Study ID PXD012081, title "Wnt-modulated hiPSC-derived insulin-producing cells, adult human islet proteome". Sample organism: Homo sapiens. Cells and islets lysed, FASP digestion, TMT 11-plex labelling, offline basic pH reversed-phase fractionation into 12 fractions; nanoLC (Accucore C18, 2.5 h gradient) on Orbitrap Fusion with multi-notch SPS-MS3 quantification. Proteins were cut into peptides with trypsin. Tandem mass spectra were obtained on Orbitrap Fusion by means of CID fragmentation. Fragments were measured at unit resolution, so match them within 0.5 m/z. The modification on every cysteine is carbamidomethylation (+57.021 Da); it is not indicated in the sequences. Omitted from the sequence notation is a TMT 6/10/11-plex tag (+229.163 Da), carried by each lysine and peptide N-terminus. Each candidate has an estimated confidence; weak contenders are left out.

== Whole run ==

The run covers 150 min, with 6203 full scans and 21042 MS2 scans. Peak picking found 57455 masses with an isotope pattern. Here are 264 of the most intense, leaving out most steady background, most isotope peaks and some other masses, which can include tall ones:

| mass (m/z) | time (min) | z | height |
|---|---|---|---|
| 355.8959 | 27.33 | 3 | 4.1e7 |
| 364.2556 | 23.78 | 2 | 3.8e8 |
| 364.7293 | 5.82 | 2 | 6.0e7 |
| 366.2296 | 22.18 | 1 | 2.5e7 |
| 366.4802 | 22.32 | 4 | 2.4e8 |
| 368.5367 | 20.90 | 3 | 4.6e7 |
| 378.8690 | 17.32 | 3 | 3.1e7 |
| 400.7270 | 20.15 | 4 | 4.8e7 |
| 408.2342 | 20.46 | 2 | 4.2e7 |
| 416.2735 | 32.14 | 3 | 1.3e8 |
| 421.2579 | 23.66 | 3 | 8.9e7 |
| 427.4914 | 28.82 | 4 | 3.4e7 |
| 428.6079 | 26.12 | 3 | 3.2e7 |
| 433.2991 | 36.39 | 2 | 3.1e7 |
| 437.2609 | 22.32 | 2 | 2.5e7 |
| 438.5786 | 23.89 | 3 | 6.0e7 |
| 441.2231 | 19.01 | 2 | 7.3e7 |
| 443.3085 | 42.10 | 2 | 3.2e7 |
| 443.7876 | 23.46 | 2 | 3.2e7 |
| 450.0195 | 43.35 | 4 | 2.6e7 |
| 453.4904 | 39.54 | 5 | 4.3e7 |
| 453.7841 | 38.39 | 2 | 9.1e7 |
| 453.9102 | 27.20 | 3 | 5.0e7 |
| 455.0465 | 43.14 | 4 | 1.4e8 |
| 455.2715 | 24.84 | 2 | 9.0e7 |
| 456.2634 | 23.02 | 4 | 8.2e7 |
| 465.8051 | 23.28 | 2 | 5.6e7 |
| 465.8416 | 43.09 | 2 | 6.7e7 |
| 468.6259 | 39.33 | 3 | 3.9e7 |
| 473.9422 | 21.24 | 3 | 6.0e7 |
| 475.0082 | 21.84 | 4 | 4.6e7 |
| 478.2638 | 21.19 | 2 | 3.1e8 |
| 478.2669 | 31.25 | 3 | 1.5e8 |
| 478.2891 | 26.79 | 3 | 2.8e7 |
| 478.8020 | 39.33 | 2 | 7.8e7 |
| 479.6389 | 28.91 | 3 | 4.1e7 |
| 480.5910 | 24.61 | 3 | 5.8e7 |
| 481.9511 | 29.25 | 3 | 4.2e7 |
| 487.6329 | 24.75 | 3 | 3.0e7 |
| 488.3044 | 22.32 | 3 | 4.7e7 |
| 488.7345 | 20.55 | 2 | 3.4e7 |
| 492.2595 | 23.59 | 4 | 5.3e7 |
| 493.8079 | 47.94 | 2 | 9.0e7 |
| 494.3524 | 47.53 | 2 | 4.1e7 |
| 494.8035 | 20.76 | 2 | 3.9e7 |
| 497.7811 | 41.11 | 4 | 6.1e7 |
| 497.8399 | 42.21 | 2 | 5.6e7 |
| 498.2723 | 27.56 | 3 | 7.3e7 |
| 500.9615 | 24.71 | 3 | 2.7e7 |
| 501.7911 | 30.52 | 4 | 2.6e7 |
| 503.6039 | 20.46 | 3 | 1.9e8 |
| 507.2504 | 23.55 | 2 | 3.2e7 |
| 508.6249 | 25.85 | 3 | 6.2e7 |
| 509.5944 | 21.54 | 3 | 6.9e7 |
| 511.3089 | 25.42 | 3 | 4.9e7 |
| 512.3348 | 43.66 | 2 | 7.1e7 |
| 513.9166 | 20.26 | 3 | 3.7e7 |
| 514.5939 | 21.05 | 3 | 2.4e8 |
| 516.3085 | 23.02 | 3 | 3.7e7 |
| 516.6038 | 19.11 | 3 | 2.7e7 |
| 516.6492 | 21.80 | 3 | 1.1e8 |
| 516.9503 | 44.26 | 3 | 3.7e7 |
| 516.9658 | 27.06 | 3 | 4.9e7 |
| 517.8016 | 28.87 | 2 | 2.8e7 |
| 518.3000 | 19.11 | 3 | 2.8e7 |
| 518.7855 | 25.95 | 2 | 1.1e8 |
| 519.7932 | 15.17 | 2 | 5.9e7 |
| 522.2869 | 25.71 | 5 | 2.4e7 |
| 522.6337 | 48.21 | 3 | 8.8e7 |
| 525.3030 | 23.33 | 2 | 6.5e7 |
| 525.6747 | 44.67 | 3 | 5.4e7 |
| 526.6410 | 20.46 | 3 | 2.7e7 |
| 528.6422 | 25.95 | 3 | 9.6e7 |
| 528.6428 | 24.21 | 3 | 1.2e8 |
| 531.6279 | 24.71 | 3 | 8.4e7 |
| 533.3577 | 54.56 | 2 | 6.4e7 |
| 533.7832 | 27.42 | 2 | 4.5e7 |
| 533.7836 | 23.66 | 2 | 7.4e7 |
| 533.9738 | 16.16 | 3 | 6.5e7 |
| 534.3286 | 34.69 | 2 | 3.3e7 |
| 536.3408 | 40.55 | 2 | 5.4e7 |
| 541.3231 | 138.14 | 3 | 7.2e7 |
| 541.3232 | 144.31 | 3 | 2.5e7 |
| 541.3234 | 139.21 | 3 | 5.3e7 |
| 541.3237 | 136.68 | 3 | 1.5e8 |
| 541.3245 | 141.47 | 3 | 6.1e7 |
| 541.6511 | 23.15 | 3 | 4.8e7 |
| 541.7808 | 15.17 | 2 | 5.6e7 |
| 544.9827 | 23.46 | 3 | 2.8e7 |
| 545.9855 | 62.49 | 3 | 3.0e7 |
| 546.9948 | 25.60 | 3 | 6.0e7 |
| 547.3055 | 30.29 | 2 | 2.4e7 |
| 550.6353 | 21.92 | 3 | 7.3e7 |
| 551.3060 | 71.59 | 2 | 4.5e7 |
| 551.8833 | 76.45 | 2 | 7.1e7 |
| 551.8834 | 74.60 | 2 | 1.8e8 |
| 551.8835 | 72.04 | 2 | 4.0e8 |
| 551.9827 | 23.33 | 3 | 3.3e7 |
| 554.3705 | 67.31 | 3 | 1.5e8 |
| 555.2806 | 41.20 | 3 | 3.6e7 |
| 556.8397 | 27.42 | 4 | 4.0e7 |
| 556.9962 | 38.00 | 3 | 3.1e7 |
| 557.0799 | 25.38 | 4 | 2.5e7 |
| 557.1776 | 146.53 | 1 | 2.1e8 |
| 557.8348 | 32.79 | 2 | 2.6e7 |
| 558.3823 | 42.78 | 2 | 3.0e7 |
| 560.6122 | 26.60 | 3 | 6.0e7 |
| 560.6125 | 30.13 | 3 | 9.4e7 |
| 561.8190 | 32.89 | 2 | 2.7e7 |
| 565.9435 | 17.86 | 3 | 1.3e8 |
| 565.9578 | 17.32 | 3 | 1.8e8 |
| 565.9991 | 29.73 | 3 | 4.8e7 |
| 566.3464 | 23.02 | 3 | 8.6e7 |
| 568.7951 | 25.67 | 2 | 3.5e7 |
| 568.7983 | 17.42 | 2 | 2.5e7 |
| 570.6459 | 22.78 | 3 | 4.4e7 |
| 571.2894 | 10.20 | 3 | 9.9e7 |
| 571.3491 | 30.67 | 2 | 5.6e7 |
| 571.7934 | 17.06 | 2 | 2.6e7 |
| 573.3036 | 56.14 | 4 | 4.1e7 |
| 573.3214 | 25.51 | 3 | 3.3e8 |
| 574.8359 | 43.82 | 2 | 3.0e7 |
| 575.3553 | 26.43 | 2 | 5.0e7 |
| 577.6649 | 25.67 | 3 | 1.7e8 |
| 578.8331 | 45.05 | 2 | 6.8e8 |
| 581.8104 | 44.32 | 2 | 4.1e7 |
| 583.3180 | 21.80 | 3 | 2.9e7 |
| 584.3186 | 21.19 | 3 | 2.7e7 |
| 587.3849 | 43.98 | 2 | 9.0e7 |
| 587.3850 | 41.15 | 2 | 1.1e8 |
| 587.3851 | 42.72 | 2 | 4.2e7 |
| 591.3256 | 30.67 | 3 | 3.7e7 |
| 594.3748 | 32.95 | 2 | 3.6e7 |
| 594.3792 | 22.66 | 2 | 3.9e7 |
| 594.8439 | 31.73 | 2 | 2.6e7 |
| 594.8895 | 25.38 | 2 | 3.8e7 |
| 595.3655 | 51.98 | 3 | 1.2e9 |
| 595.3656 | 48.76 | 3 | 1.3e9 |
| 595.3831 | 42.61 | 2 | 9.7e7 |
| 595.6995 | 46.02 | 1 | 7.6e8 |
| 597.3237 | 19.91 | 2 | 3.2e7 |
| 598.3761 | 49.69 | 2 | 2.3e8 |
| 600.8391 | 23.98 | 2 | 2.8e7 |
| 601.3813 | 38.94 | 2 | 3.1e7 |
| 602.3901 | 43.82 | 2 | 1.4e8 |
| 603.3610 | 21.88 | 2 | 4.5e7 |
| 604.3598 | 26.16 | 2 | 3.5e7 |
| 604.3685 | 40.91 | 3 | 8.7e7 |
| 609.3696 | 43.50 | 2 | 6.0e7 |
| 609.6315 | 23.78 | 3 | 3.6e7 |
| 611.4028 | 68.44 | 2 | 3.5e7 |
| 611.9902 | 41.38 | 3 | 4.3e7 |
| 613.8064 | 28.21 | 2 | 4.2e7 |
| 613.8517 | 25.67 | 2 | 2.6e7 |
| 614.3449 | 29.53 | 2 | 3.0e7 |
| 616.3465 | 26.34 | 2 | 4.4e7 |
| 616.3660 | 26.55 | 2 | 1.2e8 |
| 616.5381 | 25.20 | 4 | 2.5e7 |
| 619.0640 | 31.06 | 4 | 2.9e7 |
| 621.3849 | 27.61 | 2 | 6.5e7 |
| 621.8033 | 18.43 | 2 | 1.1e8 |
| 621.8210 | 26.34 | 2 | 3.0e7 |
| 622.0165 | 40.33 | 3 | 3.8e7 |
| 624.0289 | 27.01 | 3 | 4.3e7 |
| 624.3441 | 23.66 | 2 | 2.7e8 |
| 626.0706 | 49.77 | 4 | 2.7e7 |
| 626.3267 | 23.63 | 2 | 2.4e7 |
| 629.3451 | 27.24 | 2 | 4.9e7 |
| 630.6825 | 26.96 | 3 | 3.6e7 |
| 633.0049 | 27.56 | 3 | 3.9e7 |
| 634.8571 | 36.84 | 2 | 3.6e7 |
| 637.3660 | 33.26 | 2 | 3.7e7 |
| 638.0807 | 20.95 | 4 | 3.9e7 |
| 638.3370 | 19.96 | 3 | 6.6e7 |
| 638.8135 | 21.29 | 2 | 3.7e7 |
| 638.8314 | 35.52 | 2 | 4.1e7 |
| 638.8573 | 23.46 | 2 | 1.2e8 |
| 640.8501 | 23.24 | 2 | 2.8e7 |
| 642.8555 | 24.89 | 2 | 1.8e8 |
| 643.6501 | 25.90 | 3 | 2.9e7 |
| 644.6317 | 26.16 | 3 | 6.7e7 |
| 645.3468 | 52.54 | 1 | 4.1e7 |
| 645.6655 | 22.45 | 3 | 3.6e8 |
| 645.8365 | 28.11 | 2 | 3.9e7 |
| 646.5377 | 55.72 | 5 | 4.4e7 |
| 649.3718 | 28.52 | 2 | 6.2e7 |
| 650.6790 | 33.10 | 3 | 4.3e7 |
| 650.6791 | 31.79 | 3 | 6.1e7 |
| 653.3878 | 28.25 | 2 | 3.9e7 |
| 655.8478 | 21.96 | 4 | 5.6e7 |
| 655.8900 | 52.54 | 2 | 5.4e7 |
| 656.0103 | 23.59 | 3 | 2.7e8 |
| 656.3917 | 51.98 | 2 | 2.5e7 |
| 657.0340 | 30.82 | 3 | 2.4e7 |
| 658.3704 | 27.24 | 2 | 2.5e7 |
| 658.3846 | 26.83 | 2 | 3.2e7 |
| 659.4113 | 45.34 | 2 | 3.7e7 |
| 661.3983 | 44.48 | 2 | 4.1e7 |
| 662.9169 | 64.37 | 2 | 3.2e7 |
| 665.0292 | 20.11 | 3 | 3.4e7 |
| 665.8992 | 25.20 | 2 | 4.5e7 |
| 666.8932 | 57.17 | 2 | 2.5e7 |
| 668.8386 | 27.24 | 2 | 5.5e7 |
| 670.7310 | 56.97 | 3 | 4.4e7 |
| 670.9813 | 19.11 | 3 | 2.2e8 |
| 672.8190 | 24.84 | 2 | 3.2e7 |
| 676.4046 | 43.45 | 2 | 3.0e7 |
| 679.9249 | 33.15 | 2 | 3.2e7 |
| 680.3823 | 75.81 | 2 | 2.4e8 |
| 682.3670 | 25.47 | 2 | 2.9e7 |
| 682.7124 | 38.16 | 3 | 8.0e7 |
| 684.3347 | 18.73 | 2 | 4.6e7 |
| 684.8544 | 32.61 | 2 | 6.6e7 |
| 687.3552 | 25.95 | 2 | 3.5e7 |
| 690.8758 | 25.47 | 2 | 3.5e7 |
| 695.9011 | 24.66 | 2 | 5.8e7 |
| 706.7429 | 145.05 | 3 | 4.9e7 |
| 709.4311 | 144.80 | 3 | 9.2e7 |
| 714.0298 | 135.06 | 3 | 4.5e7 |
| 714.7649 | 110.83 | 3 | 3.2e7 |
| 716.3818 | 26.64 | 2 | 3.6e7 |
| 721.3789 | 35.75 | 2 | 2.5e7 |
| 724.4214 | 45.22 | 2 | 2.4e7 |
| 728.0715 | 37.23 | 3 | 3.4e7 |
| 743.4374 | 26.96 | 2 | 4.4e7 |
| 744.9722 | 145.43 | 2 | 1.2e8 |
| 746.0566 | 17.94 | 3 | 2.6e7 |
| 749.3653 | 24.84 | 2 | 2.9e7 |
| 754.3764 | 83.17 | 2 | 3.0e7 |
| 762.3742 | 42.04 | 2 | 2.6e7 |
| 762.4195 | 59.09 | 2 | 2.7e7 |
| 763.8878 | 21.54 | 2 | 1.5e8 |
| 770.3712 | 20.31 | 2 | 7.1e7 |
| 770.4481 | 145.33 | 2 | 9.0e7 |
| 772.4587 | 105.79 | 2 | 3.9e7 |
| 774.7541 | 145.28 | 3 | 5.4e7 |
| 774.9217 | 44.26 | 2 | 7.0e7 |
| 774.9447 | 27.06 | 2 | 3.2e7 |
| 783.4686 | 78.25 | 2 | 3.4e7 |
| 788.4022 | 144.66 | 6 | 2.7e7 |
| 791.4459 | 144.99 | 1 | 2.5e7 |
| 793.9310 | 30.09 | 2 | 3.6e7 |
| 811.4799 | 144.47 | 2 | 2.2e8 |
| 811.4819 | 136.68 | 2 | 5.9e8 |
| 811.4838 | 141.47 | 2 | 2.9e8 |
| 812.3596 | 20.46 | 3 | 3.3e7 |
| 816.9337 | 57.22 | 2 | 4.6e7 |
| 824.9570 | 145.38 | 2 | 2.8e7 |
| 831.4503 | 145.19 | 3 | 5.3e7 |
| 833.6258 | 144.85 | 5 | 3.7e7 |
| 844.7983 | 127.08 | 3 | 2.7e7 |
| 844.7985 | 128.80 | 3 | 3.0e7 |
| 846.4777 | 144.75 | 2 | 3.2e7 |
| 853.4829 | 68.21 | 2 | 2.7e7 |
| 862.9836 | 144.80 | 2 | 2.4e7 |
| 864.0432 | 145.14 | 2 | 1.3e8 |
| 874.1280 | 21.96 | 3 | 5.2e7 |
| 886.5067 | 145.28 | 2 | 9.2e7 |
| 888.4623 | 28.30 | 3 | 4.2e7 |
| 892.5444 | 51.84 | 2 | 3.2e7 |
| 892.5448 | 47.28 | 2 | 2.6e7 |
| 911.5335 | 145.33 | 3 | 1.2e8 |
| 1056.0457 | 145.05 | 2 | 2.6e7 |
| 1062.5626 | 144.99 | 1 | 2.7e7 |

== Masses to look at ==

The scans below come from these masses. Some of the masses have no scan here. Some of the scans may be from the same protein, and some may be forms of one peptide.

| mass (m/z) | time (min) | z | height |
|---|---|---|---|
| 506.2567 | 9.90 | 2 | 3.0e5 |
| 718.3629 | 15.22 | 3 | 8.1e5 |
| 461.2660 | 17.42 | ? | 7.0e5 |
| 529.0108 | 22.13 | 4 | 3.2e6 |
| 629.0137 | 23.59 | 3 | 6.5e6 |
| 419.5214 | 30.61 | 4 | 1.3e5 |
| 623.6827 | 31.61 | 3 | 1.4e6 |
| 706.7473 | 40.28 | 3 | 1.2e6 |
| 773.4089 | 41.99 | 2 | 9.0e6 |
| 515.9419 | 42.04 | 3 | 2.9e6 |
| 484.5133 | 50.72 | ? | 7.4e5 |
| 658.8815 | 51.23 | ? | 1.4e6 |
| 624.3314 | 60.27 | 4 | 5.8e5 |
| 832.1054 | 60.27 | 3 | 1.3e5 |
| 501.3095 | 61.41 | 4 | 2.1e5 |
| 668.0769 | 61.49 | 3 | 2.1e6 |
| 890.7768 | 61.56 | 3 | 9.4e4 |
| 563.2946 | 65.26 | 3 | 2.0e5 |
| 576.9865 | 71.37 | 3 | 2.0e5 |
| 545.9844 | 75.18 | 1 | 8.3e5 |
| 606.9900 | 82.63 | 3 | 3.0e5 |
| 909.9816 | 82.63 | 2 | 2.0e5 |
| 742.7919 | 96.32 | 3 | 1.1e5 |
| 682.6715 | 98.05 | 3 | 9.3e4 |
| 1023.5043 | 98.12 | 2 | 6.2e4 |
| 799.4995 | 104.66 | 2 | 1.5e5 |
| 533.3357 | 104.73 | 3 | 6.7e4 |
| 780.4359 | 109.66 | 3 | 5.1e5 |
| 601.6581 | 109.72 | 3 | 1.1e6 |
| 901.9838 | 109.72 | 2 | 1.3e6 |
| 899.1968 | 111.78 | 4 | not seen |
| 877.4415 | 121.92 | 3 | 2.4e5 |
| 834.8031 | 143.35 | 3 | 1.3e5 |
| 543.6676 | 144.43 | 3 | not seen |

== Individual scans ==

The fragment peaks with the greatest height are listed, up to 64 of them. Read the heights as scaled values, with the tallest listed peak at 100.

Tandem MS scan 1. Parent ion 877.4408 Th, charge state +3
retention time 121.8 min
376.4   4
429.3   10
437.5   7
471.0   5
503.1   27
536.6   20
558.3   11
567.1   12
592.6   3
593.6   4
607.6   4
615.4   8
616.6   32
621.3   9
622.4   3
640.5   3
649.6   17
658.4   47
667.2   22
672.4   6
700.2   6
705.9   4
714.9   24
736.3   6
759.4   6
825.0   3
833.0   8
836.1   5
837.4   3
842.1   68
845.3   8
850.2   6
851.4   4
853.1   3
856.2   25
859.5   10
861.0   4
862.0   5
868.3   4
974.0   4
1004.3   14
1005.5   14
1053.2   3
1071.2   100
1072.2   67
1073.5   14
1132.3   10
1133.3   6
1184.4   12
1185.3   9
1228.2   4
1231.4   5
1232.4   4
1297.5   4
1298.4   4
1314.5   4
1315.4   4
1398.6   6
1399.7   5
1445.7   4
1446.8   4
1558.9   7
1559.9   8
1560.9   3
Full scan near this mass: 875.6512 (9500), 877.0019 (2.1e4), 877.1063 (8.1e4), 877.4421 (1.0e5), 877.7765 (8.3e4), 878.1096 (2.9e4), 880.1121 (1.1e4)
Fragment matches: 621.3 y5, 736.3 y6 +D, 1071.2 y9 +PTH, 1184.4 y10 +I, 592.6 y10 2+, 1297.5 y11 +L, 649.6 y11 2+, 1398.6 y12 +T, 429.3 b2 +AQ, 615.4 b3 +W, 759.4 b5 +GS, 1004.3 b7 +NM, 1132.3 b8 +Q, 1231.4 b9 +V, 616.6 b9 2+, 667.2 b10 2+ +T, 1445.7 b11 +L, 1228.2 b20 2+, 845.3 a6, 536.6 y9 2+ or y14-H2O 3+, 856.2 y7-NH3 or b6-NH3, 622.4 y5 iso1, 1072.2 y9 iso1, 1133.3 b8 iso1, 1185.3 y10 iso1, 1232.4 b9 iso1, 1298.4 y11 iso1, 1399.7 y12 iso1, 1446.8 b11 iso1
Peptide candidates:
* AQWGSNMQVTLIPTHDSEVMR isolated at M+1, favoured
* AQWGSNMQ(+0.98)VTLIPTHDSEVMR, outside chance

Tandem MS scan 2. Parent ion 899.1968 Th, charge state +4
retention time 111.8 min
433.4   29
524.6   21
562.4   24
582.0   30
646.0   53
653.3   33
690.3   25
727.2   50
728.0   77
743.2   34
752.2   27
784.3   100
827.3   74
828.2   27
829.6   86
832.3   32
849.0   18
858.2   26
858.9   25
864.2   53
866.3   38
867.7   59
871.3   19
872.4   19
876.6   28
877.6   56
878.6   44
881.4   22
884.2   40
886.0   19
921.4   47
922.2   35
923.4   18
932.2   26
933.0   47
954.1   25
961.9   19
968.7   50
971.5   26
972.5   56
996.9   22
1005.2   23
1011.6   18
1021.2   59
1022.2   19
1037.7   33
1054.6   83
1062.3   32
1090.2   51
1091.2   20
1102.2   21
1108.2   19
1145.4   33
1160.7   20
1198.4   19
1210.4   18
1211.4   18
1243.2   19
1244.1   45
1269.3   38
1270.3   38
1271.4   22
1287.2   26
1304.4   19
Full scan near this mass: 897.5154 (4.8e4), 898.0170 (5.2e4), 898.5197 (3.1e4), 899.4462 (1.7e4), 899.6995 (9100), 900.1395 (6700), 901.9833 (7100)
Fragment matches: 433.4 y2 +GK, 562.4 y3 +E, 690.3 y4 +Q, 524.6 y5 2+ +K, 646.0 y7 2+ +QD, 1037.7 y14 2+, 1102.2 y15 2+ +E, 1145.4 y16 2+ +S, 1244.1 y18 2+ +PV, 829.6 y18 3+, 1287.2 y19 2+ +S, 1304.4 b10, 961.9 b16-H2O 2+, 582.0 y6 2+ or b3, 972.5 y13 2+ or y22 3+
Peptide candidates:
* QGS(+79.97)PDQVSPVSEMTSTSLYQDKQEGK, favoured

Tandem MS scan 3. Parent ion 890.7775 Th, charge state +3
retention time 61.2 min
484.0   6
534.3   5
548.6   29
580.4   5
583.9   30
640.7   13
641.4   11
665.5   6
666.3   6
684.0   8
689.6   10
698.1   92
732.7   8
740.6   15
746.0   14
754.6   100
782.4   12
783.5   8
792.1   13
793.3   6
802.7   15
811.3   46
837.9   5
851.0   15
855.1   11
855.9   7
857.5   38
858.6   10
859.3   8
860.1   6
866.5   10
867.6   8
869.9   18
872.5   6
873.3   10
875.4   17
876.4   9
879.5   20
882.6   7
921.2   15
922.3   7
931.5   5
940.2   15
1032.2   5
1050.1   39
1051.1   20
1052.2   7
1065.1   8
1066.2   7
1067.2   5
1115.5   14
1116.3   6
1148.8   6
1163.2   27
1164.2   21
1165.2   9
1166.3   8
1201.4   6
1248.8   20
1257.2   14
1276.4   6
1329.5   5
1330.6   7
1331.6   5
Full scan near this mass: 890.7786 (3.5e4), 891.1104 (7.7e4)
Fragment matches: 792.1 y6, 921.2 y7 +E, 1050.1 y8 +E, 1163.2 y9 +I, 1276.4 y10 +L, 583.9 b6 2+, 640.7 b7 2+ +N, 698.1 b8 2+ +N, 754.6 b9 2+ +L, 811.3 b10 2+ +I, 875.4 b11 2+ +E, 940.2 b12 2+ +E, 1248.8 b17 2+, 1032.2 y8-H2O, 866.5 b11-H2O 2+, 793.3 y6 iso1, 922.3 y7 iso1, 1051.1 y8 iso1, 1164.2 y9 iso1
Peptide candidates:
* KYSEEANNLIEECEQAER, secure

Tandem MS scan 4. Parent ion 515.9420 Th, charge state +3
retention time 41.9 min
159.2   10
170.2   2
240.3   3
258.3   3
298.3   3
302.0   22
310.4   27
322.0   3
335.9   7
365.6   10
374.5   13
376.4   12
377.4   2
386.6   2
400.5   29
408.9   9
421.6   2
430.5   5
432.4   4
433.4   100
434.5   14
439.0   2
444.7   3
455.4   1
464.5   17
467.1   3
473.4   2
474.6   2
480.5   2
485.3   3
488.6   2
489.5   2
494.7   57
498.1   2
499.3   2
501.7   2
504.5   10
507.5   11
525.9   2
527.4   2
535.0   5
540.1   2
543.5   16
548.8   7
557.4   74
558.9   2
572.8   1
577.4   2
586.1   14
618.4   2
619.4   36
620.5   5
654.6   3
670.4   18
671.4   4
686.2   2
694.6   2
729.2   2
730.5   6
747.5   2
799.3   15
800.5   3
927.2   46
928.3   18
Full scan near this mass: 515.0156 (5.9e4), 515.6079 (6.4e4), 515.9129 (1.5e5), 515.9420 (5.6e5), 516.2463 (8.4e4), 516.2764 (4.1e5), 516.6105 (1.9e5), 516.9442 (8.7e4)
Fragment matches: 376.4 y1 +K, 433.4 y2 +G, 619.4 y3 +W, 310.4 y3 2+, 374.5 y4 2+ +Q, 439.0 y5 2+ +E, 507.5 b2 +NY, 670.4 b3 +Y, 799.3 b4 +E, 400.5 b4 2+, 927.2 b5 +Q, 464.5 b5 2+, 557.4 b6 2+ +W, 586.1 b7 2+ +G, 159.2 Imm-W, 377.4 y1 iso1, 434.5 y2 iso1, 620.5 y3 iso1, 671.4 b3 iso1, 928.3 b5 iso1
Peptide candidates:
* NYYEQWGK, secure

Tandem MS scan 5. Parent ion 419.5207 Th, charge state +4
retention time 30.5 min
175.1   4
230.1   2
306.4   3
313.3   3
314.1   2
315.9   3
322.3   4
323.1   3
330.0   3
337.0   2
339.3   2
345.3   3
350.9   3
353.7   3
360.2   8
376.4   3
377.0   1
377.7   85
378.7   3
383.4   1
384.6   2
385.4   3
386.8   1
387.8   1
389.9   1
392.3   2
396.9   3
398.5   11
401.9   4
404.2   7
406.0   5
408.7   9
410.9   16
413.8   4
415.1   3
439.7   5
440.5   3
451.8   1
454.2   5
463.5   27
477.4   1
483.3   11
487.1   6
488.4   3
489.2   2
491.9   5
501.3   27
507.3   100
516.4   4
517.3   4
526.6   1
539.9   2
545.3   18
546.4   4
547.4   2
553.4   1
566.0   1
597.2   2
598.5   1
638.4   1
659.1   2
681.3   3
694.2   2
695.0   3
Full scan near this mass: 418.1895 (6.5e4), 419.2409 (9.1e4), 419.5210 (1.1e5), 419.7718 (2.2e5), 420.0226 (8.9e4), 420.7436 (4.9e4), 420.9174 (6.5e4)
Fragment matches: none made
Peptide candidates: unassigned

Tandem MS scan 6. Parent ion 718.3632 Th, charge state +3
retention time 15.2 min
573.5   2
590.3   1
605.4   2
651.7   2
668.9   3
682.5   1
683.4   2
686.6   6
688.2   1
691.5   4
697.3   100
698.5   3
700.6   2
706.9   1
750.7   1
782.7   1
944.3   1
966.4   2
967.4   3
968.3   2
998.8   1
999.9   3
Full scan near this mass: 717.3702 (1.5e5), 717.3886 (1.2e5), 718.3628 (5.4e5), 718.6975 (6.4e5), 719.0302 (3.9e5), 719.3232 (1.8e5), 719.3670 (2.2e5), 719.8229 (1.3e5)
Fragment matches: 651.7 y9 2+
Peptide candidates:
* GCM(+15.99)EEKPQEVQTSR, uncertain

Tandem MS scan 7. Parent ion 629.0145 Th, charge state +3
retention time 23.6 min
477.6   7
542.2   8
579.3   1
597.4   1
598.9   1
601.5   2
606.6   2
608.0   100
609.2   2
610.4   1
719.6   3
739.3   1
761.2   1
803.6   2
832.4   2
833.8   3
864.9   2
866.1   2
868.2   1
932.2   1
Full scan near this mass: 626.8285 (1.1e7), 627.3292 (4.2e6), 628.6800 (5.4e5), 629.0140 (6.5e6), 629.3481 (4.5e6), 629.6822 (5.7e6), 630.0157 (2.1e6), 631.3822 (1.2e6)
Fragment matches: 477.6 y7 2+, 542.2 y8 2+ +E, 719.6 y11 2+ +PEE
Peptide candidates:
* AM(+15.99)PEEEPVRGPAK, probable

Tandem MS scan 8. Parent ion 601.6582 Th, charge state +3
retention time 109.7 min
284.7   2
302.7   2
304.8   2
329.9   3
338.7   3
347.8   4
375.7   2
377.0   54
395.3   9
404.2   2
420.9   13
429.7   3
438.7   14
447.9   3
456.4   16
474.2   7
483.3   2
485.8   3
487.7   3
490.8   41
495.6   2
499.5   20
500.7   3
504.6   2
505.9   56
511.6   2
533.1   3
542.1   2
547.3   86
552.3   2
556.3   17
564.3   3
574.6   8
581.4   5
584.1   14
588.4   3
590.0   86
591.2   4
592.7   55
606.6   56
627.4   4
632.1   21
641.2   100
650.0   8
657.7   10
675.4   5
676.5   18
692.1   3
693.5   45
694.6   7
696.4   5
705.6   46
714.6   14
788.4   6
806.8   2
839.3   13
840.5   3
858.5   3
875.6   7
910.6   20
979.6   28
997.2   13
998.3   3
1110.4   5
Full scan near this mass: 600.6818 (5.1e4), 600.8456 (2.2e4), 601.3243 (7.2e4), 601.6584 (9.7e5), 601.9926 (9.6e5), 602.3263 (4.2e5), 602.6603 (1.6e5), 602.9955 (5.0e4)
Fragment matches: 592.7 y3 +SEK, 693.5 y4 +T, 676.5 b4, 839.3 b5 +Y, 910.6 b6 +A, 499.5 b7 2+ +S, 556.3 b8 2+ +L, 606.6 b9 2+ +T, 650.0 b10 2+ +S, 714.6 b11 2+ +E, 574.6 y3-H2O, 979.6 b7-H2O, 641.2 b10-H2O 2+, 705.6 b11-H2O 2+, 694.6 y4 iso1, 840.5 b5 iso1
Peptide candidates:
* DMSLYASLTSEK, secure

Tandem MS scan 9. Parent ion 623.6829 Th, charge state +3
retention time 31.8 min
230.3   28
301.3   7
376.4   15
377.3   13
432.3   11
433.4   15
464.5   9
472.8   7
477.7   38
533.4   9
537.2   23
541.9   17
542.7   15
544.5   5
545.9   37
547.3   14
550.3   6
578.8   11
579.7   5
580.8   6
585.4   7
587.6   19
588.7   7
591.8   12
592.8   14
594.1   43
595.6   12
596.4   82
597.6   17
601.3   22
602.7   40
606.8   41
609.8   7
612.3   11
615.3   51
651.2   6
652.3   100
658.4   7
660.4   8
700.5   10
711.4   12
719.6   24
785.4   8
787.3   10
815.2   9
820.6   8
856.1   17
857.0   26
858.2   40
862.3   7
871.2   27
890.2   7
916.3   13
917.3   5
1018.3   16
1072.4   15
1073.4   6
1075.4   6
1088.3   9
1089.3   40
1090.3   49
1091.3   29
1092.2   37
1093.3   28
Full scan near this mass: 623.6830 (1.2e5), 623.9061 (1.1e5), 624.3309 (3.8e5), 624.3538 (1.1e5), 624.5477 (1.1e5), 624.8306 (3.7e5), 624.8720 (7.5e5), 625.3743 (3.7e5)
Against scan 7, this peptide measures about 15.99 Da lighter. Recurring here: scan 7's y7 2+, y8 2+ and y11 2+.
Fragment matches: 376.4 y1 +K, 544.5 y3 +PA, 601.3 y4 +G, 477.7 y7 2+ +PVR, 541.9 y8 2+ +E, 606.8 y9 2+ +E, 719.6 y11 2+ +PE, 432.3 b2 +AM, 658.4 b4 +PE, 787.3 b5 +E, 916.3 b6 +E, 917.3 b6 iso1
Peptide candidates:
* AMPEEEPVRGPAK, secure

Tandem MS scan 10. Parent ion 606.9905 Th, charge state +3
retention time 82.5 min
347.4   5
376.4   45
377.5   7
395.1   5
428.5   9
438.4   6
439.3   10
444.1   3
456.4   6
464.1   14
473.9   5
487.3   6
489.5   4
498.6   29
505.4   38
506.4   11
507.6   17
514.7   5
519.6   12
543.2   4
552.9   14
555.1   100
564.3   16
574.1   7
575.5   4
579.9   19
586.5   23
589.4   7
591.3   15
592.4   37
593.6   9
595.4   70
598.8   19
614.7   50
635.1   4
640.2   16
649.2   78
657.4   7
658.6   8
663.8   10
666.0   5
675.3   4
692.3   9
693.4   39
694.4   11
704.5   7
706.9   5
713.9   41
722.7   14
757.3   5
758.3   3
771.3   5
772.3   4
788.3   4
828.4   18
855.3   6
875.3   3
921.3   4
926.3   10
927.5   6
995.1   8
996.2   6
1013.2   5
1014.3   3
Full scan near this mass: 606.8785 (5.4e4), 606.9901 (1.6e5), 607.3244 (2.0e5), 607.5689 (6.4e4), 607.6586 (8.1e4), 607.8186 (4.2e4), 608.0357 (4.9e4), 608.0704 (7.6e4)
Compared with scan 8, the neutral mass is about 16.00 Da heavier. Recurring here: that scan's y3 and y4. Moved by the same mass, divided by the ion's charge: scan 8's b4 to 692.3, b7 2+ to 507.6, b9 2+ to 614.7, b11 2+ to 722.7.
Fragment matches: 376.4 y1 +K, 505.4 y2 +E, 592.4 y3 +S, 693.4 y4 +T, 692.3 b4, 428.5 b5 2+ +Y, 507.6 b7 2+ +AS, 614.7 b9 2+ +LT, 722.7 b11 2+ +SE, 555.1 b8-H2O 2+, 649.2 b10-H2O 2+, 464.1 b6 2+ or a2, 377.5 y1 iso1, 506.4 y2 iso1, 593.6 y3 iso1, 694.4 y4 iso1
Peptide candidates:
* DM(+15.99)SLYASLTSEK, secure

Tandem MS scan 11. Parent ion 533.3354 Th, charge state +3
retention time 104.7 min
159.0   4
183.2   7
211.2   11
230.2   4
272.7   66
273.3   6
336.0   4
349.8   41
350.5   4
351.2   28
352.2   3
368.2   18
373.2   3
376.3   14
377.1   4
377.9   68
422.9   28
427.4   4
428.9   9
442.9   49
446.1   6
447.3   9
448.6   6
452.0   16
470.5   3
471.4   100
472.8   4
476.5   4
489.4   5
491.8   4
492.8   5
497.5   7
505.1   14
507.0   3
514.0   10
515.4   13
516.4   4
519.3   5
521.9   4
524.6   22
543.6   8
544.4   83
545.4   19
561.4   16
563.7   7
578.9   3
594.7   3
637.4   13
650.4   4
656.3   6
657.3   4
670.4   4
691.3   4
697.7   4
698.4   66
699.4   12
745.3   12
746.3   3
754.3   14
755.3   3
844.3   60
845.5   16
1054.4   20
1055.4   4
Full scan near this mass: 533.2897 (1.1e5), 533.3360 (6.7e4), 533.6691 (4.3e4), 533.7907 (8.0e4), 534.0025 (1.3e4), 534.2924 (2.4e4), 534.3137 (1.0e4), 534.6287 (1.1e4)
Fragment matches: 376.3 y1 +K, 447.3 y2 +A, 544.4 y3 +P, 272.7 y3 2+, 754.3 y5 +PI, 377.9 y5 2+, 427.4 y6 2+ +V, 491.8 y7 2+ +E, 515.4 b3 +ALT, 745.3 b5 +TE, 373.2 b5 2+, 844.3 b6 +V, 422.9 b6 2+, 471.4 b7 2+ +P, 1054.4 b8 +I, 377.1 y1 iso1, 516.4 b3 iso1, 545.4 y3 iso1, 746.3 b5 iso1, 755.3 y5 iso1, 845.5 b6 iso1, 1055.4 b8 iso1
Peptide candidates:
* ALTTEVPIPAK, secure

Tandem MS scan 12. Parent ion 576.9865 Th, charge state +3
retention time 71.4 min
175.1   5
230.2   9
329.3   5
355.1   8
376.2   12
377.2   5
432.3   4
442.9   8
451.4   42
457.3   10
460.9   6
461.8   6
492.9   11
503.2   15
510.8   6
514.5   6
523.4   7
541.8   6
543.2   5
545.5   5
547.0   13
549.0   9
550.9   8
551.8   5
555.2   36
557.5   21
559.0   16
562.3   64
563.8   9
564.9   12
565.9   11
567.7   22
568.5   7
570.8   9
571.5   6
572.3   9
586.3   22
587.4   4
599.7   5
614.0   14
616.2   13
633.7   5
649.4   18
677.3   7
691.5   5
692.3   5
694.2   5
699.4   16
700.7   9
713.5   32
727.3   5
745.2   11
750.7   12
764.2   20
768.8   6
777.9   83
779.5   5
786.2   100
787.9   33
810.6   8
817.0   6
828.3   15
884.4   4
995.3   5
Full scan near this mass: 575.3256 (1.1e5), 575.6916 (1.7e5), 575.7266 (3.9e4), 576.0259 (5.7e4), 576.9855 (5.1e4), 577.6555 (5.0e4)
Fragment matches: 175.1 y1 +R, 432.3 y3 +QE, 503.2 y4 +A, 616.2 y5 +L, 745.2 y6 +E, 451.4 y7 2+ +R, 572.3 y9 2+ +LE, 700.7 y11 2+ +QE, 329.3 b1 +V, 457.3 b2 +Q, 586.3 b3 +E, 699.4 b4 +L, 828.3 b5 +E, 492.9 b6 2+ +R, 557.5 b7 2+ +E, 614.0 b8 2+ +L, 649.4 b9 2+ +A, 713.5 b10 2+ +Q, 777.9 b11 2+ +E, 727.3 y6-H2O, 587.4 b3 iso1
Peptide candidates:
* VQELERELAQER, secure

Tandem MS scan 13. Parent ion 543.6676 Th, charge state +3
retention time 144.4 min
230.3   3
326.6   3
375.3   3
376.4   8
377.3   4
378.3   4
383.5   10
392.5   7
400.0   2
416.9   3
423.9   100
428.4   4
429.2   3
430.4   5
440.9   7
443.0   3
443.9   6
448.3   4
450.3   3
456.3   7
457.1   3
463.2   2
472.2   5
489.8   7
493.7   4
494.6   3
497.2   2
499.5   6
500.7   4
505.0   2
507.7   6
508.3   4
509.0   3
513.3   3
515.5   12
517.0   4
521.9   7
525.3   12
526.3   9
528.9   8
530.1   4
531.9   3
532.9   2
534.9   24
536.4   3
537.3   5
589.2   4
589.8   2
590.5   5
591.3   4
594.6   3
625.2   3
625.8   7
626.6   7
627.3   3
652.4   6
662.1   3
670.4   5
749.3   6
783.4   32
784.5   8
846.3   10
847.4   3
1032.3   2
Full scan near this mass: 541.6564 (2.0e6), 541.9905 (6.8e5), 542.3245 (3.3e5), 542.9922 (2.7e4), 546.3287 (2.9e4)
Fragment matches: none made
Peptide candidates: none found

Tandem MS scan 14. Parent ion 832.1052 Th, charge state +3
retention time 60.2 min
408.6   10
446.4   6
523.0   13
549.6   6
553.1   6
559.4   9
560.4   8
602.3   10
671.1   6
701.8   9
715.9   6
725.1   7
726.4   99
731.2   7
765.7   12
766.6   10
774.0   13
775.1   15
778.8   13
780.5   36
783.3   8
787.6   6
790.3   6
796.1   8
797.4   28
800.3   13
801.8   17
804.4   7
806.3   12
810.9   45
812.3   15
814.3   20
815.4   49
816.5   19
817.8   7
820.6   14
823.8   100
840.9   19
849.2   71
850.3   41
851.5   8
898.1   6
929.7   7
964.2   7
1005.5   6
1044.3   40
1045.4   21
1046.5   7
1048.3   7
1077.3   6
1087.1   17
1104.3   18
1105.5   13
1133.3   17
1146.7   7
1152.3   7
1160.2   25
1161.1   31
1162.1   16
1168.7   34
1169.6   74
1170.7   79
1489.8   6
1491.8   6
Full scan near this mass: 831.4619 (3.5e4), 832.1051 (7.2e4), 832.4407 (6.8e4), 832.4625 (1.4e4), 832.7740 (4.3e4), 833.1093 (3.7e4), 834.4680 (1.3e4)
Fragment matches: 849.2 y6, 964.2 y7 +D, 726.4 y9 2+ +KE, 783.3 y10 2+ +D, 898.1 y12 2+ +DN, 815.4 b3 +IKD, 408.6 b3 2+, 1044.3 b5 +ND, 701.8 b6 2+ +K, 765.7 b7 2+ +E, 823.8 b8 2+ +D, 1005.5 b11 2+ +GCF, 1087.1 b12 2+ +Y, 797.4 b3-H2O, 814.3 b8-H2O 2+, 787.6 a3, 816.5 b3 iso1, 850.3 y6 iso1, 1045.4 b5 iso1
Peptide candidates:
* IKDNDKEDGCFYFR, secure

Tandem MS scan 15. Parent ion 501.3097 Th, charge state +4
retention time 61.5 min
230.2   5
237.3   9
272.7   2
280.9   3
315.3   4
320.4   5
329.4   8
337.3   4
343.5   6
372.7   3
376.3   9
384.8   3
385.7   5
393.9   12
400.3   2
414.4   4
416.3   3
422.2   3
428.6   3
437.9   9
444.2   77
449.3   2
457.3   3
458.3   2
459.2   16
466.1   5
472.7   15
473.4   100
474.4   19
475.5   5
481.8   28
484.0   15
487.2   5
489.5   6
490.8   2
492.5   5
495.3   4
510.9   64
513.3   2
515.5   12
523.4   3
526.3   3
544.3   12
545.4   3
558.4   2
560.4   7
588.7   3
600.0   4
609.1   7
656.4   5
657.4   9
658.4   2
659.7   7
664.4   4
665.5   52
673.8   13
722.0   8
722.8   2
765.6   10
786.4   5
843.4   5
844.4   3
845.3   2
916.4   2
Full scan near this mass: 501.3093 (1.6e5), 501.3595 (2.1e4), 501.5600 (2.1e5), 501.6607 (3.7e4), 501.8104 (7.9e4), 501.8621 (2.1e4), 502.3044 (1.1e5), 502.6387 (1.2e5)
Fragment matches: 376.3 y1 +K, 473.4 y2 +P, 237.3 y2 2+, 560.4 y3 +S, 609.1 y7 2+, 673.8 y8 2+ +E, 329.4 b1 +V, 457.3 b2 +Q, 544.3 b3 +S, 657.4 b4 +L, 786.4 b5 +E, 393.9 b5 2+, 665.5 b8 2+ +GEK, 765.6 b10 2+ +LS, 526.3 b3-H2O, 474.4 y2 iso1, 545.4 b3 iso1, 658.4 b4 iso1
Peptide candidates:
* VQSLEGEKLSPK, secure

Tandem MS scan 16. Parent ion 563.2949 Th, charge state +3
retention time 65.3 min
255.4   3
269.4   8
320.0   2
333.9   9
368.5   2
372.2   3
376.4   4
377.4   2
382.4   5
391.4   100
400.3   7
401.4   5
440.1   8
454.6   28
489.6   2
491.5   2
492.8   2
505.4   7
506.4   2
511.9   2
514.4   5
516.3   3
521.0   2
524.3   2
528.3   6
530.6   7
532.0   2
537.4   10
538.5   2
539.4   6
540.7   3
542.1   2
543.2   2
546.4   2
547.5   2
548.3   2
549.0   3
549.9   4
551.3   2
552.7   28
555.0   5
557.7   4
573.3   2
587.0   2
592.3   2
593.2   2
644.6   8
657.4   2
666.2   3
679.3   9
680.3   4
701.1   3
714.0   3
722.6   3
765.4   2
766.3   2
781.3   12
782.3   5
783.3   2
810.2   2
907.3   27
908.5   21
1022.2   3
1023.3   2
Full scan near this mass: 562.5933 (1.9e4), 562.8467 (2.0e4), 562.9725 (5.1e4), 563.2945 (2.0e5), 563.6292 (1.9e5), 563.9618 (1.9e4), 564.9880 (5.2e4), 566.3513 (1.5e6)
Fragment matches: 516.3 y4, 679.3 y5 +Y, 907.3 y7 +PM, 454.6 y7 2+, 511.9 y8 2+ +D, 400.3 b2 +VA, 537.4 b3 +H, 269.4 b3 2+, 666.2 b4 +E, 333.9 b4 2+, 781.3 b5 +D, 391.4 b5 2+, 505.4 b7 2+ +PM, 701.1 b10 2+ +YDI, 372.2 a2, 538.5 b3 iso1, 782.3 b5 iso1
Peptide candidates:
* VAHEDPMYDIIR, secure

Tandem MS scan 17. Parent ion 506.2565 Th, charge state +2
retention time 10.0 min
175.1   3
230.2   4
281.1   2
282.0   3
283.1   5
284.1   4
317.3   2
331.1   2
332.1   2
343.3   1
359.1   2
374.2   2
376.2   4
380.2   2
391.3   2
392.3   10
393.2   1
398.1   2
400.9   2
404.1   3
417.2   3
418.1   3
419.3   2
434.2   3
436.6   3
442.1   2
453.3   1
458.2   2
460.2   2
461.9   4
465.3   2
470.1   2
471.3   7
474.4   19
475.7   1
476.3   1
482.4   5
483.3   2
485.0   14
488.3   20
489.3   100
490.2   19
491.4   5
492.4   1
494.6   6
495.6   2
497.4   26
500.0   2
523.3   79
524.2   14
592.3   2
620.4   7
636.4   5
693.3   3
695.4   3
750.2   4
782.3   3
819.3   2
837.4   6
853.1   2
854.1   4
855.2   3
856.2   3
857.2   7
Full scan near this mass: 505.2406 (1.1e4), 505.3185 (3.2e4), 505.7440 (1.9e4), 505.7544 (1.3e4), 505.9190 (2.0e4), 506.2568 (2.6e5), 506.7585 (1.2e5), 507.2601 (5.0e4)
Fragment matches: 175.1 y1 +R, 376.2 y4 +GGS, 523.3 y5 +F, 695.4 y7 +GN(+0.98), 317.3 b1 +S, 489.3 b3 +GN(+0.98), 636.4 b4 +F, 693.3 b5 +G, 837.4 b7 +GS, 359.1 y4-NH3, 620.4 y6-H2O, 471.3 b3-H2O, 497.4 p-H2O 2+, 490.2 b3 iso1, 524.2 y5 iso1
Peptide candidates:
* SGN(+0.98)FGGSR, secure

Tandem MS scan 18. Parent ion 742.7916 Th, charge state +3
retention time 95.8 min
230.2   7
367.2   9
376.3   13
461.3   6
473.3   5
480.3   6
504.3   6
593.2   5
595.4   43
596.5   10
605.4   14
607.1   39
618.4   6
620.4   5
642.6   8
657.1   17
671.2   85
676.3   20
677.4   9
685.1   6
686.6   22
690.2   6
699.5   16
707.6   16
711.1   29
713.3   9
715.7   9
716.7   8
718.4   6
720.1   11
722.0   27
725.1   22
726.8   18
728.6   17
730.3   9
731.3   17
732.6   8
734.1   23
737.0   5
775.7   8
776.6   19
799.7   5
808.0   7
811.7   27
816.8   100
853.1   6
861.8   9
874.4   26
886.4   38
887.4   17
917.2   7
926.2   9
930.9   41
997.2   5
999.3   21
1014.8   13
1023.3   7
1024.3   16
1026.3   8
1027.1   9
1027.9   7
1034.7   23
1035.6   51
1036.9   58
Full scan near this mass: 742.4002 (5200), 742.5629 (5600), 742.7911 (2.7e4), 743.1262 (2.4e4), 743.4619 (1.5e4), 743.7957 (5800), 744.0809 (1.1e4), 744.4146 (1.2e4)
Fragment matches: 376.3 y1 +K, 504.3 y2 +Q, 605.4 y3 +T, 676.3 y4 +A, 886.4 y6 +PL, 686.6 y8 2+ +KQ, 816.8 y10 2+ +FL, 874.4 y11 2+ +D, 930.9 y12 2+ +L, 367.2 b1 +H, 480.3 b2 +L, 595.4 b3 +D, 607.1 b6 2+ +FLK, 671.2 b7 2+ +Q, 811.7 b10 2+ +PLA, 926.2 b12 2+ +TQ, 853.1 b11-H2O 2+, 917.2 b12-H2O 2+, 737.0 p-H2O 3+, 596.5 b3 iso1, 677.4 y4 iso1, 887.4 y6 iso1
Peptide candidates:
* HLDFLKQPLATQK, secure

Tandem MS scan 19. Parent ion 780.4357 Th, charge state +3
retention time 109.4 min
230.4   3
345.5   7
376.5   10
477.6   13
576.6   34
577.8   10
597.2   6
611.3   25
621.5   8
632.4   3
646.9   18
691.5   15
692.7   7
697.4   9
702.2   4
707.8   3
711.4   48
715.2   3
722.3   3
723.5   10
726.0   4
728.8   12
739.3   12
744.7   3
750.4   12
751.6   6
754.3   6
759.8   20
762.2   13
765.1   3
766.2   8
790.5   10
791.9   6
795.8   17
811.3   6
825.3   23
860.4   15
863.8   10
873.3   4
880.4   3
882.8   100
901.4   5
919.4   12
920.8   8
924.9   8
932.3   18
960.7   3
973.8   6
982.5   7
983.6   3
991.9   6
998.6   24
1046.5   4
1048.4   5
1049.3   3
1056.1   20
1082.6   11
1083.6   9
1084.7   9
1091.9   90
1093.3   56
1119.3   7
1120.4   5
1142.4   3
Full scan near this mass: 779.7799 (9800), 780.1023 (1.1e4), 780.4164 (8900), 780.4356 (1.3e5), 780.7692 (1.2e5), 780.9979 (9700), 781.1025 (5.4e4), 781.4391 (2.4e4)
Fragment matches: 376.5 y1 +K, 477.6 y2 +T, 576.6 y3 +V, 691.5 y4 +D, 790.5 y5 +V, 919.4 y6 +E, 739.3 y9 2+ +KAE, 795.8 y10 2+ +L, 860.4 y11 2+ +E, 924.9 y12 2+ +E, 345.5 b1 +D, 621.5 b3 +FE, 750.4 b4 +E, 863.8 b5 +L, 646.9 b7 2+ +KA, 711.4 b8 2+ +E, 825.3 b10 2+ +EV, 882.8 b11 2+ +D, 932.3 b12 2+ +V, 692.7 y4 iso1
Peptide candidates:
* DFEELKAEEVDVTK, secure

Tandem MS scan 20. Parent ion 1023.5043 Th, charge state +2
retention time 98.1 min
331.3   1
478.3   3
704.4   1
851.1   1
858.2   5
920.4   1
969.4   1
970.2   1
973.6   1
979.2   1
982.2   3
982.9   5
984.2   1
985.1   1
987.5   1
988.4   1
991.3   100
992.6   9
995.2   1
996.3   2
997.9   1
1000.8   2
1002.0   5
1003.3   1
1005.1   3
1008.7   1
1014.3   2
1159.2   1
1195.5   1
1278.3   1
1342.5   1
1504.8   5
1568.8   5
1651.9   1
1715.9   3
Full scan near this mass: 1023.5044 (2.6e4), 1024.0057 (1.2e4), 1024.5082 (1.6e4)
Fragment matches: 1568.8 y12, 1715.9 y13 +F, 858.2 y13 2+, 478.3 b2 +TF, 1014.3 p-H2O 2+
Peptide candidates:
* TFPEM(+15.99)QFFQQENVR, probable

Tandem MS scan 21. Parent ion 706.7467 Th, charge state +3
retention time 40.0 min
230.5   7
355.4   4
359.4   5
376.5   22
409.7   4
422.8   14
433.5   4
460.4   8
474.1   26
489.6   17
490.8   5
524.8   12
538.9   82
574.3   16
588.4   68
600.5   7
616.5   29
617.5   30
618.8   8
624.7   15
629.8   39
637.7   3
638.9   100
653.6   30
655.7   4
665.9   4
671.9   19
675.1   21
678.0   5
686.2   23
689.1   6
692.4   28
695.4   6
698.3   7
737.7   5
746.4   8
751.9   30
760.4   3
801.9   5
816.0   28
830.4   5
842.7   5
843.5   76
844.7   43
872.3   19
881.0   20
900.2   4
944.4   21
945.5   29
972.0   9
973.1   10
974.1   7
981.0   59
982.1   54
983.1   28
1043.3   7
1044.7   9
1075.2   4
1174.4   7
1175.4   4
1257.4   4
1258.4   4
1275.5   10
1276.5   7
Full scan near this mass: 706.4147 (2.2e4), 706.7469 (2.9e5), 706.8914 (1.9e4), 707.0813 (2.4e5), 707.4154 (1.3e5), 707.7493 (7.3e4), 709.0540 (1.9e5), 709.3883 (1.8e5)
Fragment matches: 376.5 y1 +K, 489.6 y2 +L, 617.5 y3 +Q, 746.4 y4 +E, 843.5 y5 +P, 944.4 y6 +T, 460.4 b2 +ET, 474.1 b4 2+ +KE, 1275.5 b7 +EVT, 751.9 b9 2+ +PE, 872.3 b11 2+ +QL, 600.5 y3-NH3, 678.0 b8-H2O 2+, 844.7 y5 iso1, 1276.5 b7 iso1
Peptide candidates:
* ETKEEVTPEQLK, secure

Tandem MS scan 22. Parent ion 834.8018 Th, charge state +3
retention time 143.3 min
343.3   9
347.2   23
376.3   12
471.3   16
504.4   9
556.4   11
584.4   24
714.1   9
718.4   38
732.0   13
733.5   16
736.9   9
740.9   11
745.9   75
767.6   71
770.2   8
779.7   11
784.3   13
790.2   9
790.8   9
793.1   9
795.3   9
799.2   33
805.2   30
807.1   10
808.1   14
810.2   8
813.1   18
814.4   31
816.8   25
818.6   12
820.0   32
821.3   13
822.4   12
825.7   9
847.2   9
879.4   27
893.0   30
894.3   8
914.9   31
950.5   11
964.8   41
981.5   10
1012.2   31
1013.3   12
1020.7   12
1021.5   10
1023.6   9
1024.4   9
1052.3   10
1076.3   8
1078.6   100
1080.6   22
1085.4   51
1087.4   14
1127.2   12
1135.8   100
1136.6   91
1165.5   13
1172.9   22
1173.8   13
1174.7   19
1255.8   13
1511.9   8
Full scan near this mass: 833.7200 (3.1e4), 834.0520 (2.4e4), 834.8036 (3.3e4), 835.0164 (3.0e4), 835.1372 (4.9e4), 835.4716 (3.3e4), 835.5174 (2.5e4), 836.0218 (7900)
Fragment matches: 347.2 y3 +N(+0.98)GR, 714.1 y12 2+, 893.0 y15 2+ +ETQ, 950.5 y16 2+ +D, 1080.6 y18 2+ +LF, 343.3 b1 +L, 718.4 b4 +LFD, 745.9 b9 2+, 879.4 b12 2+ +PAV, 914.9 b13 2+ +A, 964.8 b14 2+ +V, 1021.5 b15 2+ +I, 1078.6 b16 2+ +D, 736.9 b9-H2O 2+, 1127.2 b17-H2O 2+, 1012.2 b15-H2O 2+ or y10
Peptide candidates:
* LLFDETQGKPAVAVIDN(+0.98)GR, probable

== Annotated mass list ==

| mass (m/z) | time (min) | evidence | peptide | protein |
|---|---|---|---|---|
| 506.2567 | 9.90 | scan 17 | SGN(+0.98)FGGSR | HNRNPA2B1 |
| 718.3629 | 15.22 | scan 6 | GCM(+15.99)EEKPQEVQTSR (uncertain) | SIRT1, if the peptide is right |
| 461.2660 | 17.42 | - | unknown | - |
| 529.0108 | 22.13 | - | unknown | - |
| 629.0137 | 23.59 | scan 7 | AM(+15.99)PEEEPVRGPAK | DDX27 |
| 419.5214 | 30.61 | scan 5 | unknown | - |
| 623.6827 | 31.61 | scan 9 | AMPEEEPVRGPAK | DDX27 |
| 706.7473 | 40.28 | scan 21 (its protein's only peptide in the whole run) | ETKEEVTPEQLK | UTP11 (rests on one peptide) |
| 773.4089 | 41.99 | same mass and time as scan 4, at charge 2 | NYYEQWGK | HNRNPA2B1 |
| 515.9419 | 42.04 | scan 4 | NYYEQWGK | HNRNPA2B1 |
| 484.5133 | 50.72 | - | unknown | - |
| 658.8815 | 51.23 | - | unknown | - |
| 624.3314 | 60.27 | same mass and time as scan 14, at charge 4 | IKDNDKEDGCFYFR | SMCHD1 |
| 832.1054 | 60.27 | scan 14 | IKDNDKEDGCFYFR | SMCHD1 |
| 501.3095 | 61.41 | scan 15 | VQSLEGEKLSPK | MAP1B |
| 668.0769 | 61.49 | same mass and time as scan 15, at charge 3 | VQSLEGEKLSPK | MAP1B |
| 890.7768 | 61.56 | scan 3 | KYSEEANNLIEECEQAER | ERO1A |
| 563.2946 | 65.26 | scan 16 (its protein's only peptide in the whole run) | VAHEDPMYDIIR | RP9 (rests on one peptide) |
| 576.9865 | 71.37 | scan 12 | VQELERELAQER | UBA5 |
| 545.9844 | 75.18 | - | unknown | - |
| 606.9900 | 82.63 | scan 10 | DM(+15.99)SLYASLTSEK | MAP1B |
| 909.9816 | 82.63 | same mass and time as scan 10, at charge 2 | DM(+15.99)SLYASLTSEK | MAP1B |
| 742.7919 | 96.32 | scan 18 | HLDFLKQPLATQK | MAP1B |
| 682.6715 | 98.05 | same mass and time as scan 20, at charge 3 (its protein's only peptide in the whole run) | TFPEM(+15.99)QFFQQENVR | TBC1D5 (rests on one peptide) |
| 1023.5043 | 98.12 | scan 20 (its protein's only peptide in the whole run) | TFPEM(+15.99)QFFQQENVR | TBC1D5 (rests on one peptide) |
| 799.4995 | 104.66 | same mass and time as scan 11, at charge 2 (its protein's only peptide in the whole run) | ALTTEVPIPAK | HCFC1 (rests on one peptide) |
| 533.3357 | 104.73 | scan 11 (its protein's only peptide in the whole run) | ALTTEVPIPAK | HCFC1 (rests on one peptide) |
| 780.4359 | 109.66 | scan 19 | DFEELKAEEVDVTK | MAP1B |
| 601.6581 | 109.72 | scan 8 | DMSLYASLTSEK | MAP1B |
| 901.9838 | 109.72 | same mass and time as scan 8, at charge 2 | DMSLYASLTSEK | MAP1B |
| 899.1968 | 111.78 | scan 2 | QGS(+79.97)PDQVSPVSEMTSTSLYQDKQEGK (uncertain) | MAP1B, if the peptide is right |
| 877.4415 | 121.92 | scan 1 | AQWGSNMQVTLIPTHDSEVMR isolated at M+1 (uncertain) | MAP1B |
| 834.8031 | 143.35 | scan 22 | LLFDETQGKPAVAVIDN(+0.98)GR | SMCHD1 |
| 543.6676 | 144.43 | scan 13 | unknown | - |

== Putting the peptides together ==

- Scans 1, 8, 10, 15, 18 and 19: 5 peptides of Microtubule-associated protein 1B (MAP1B, P46821). These scans cover residues 507-519, 839-852, 1758-1781 and 2410-2430 of its 2468 residues. Scan 2 may belong here too.
- Scans 4 and 17: 2 peptides of Heterogeneous nuclear ribonucleoproteins A2/B1 (HNRNPA2B1, P22626). These scans cover residues 39-46 and 318-325 of its 353 residues.
- Scans 14 and 22: 2 peptides of Structural maintenance of chromosomes flexible hinge domain-containing protein 1 (SMCHD1, A6NHR9). These scans cover residues 169-187 and 1436-1449 of its 2005 residues.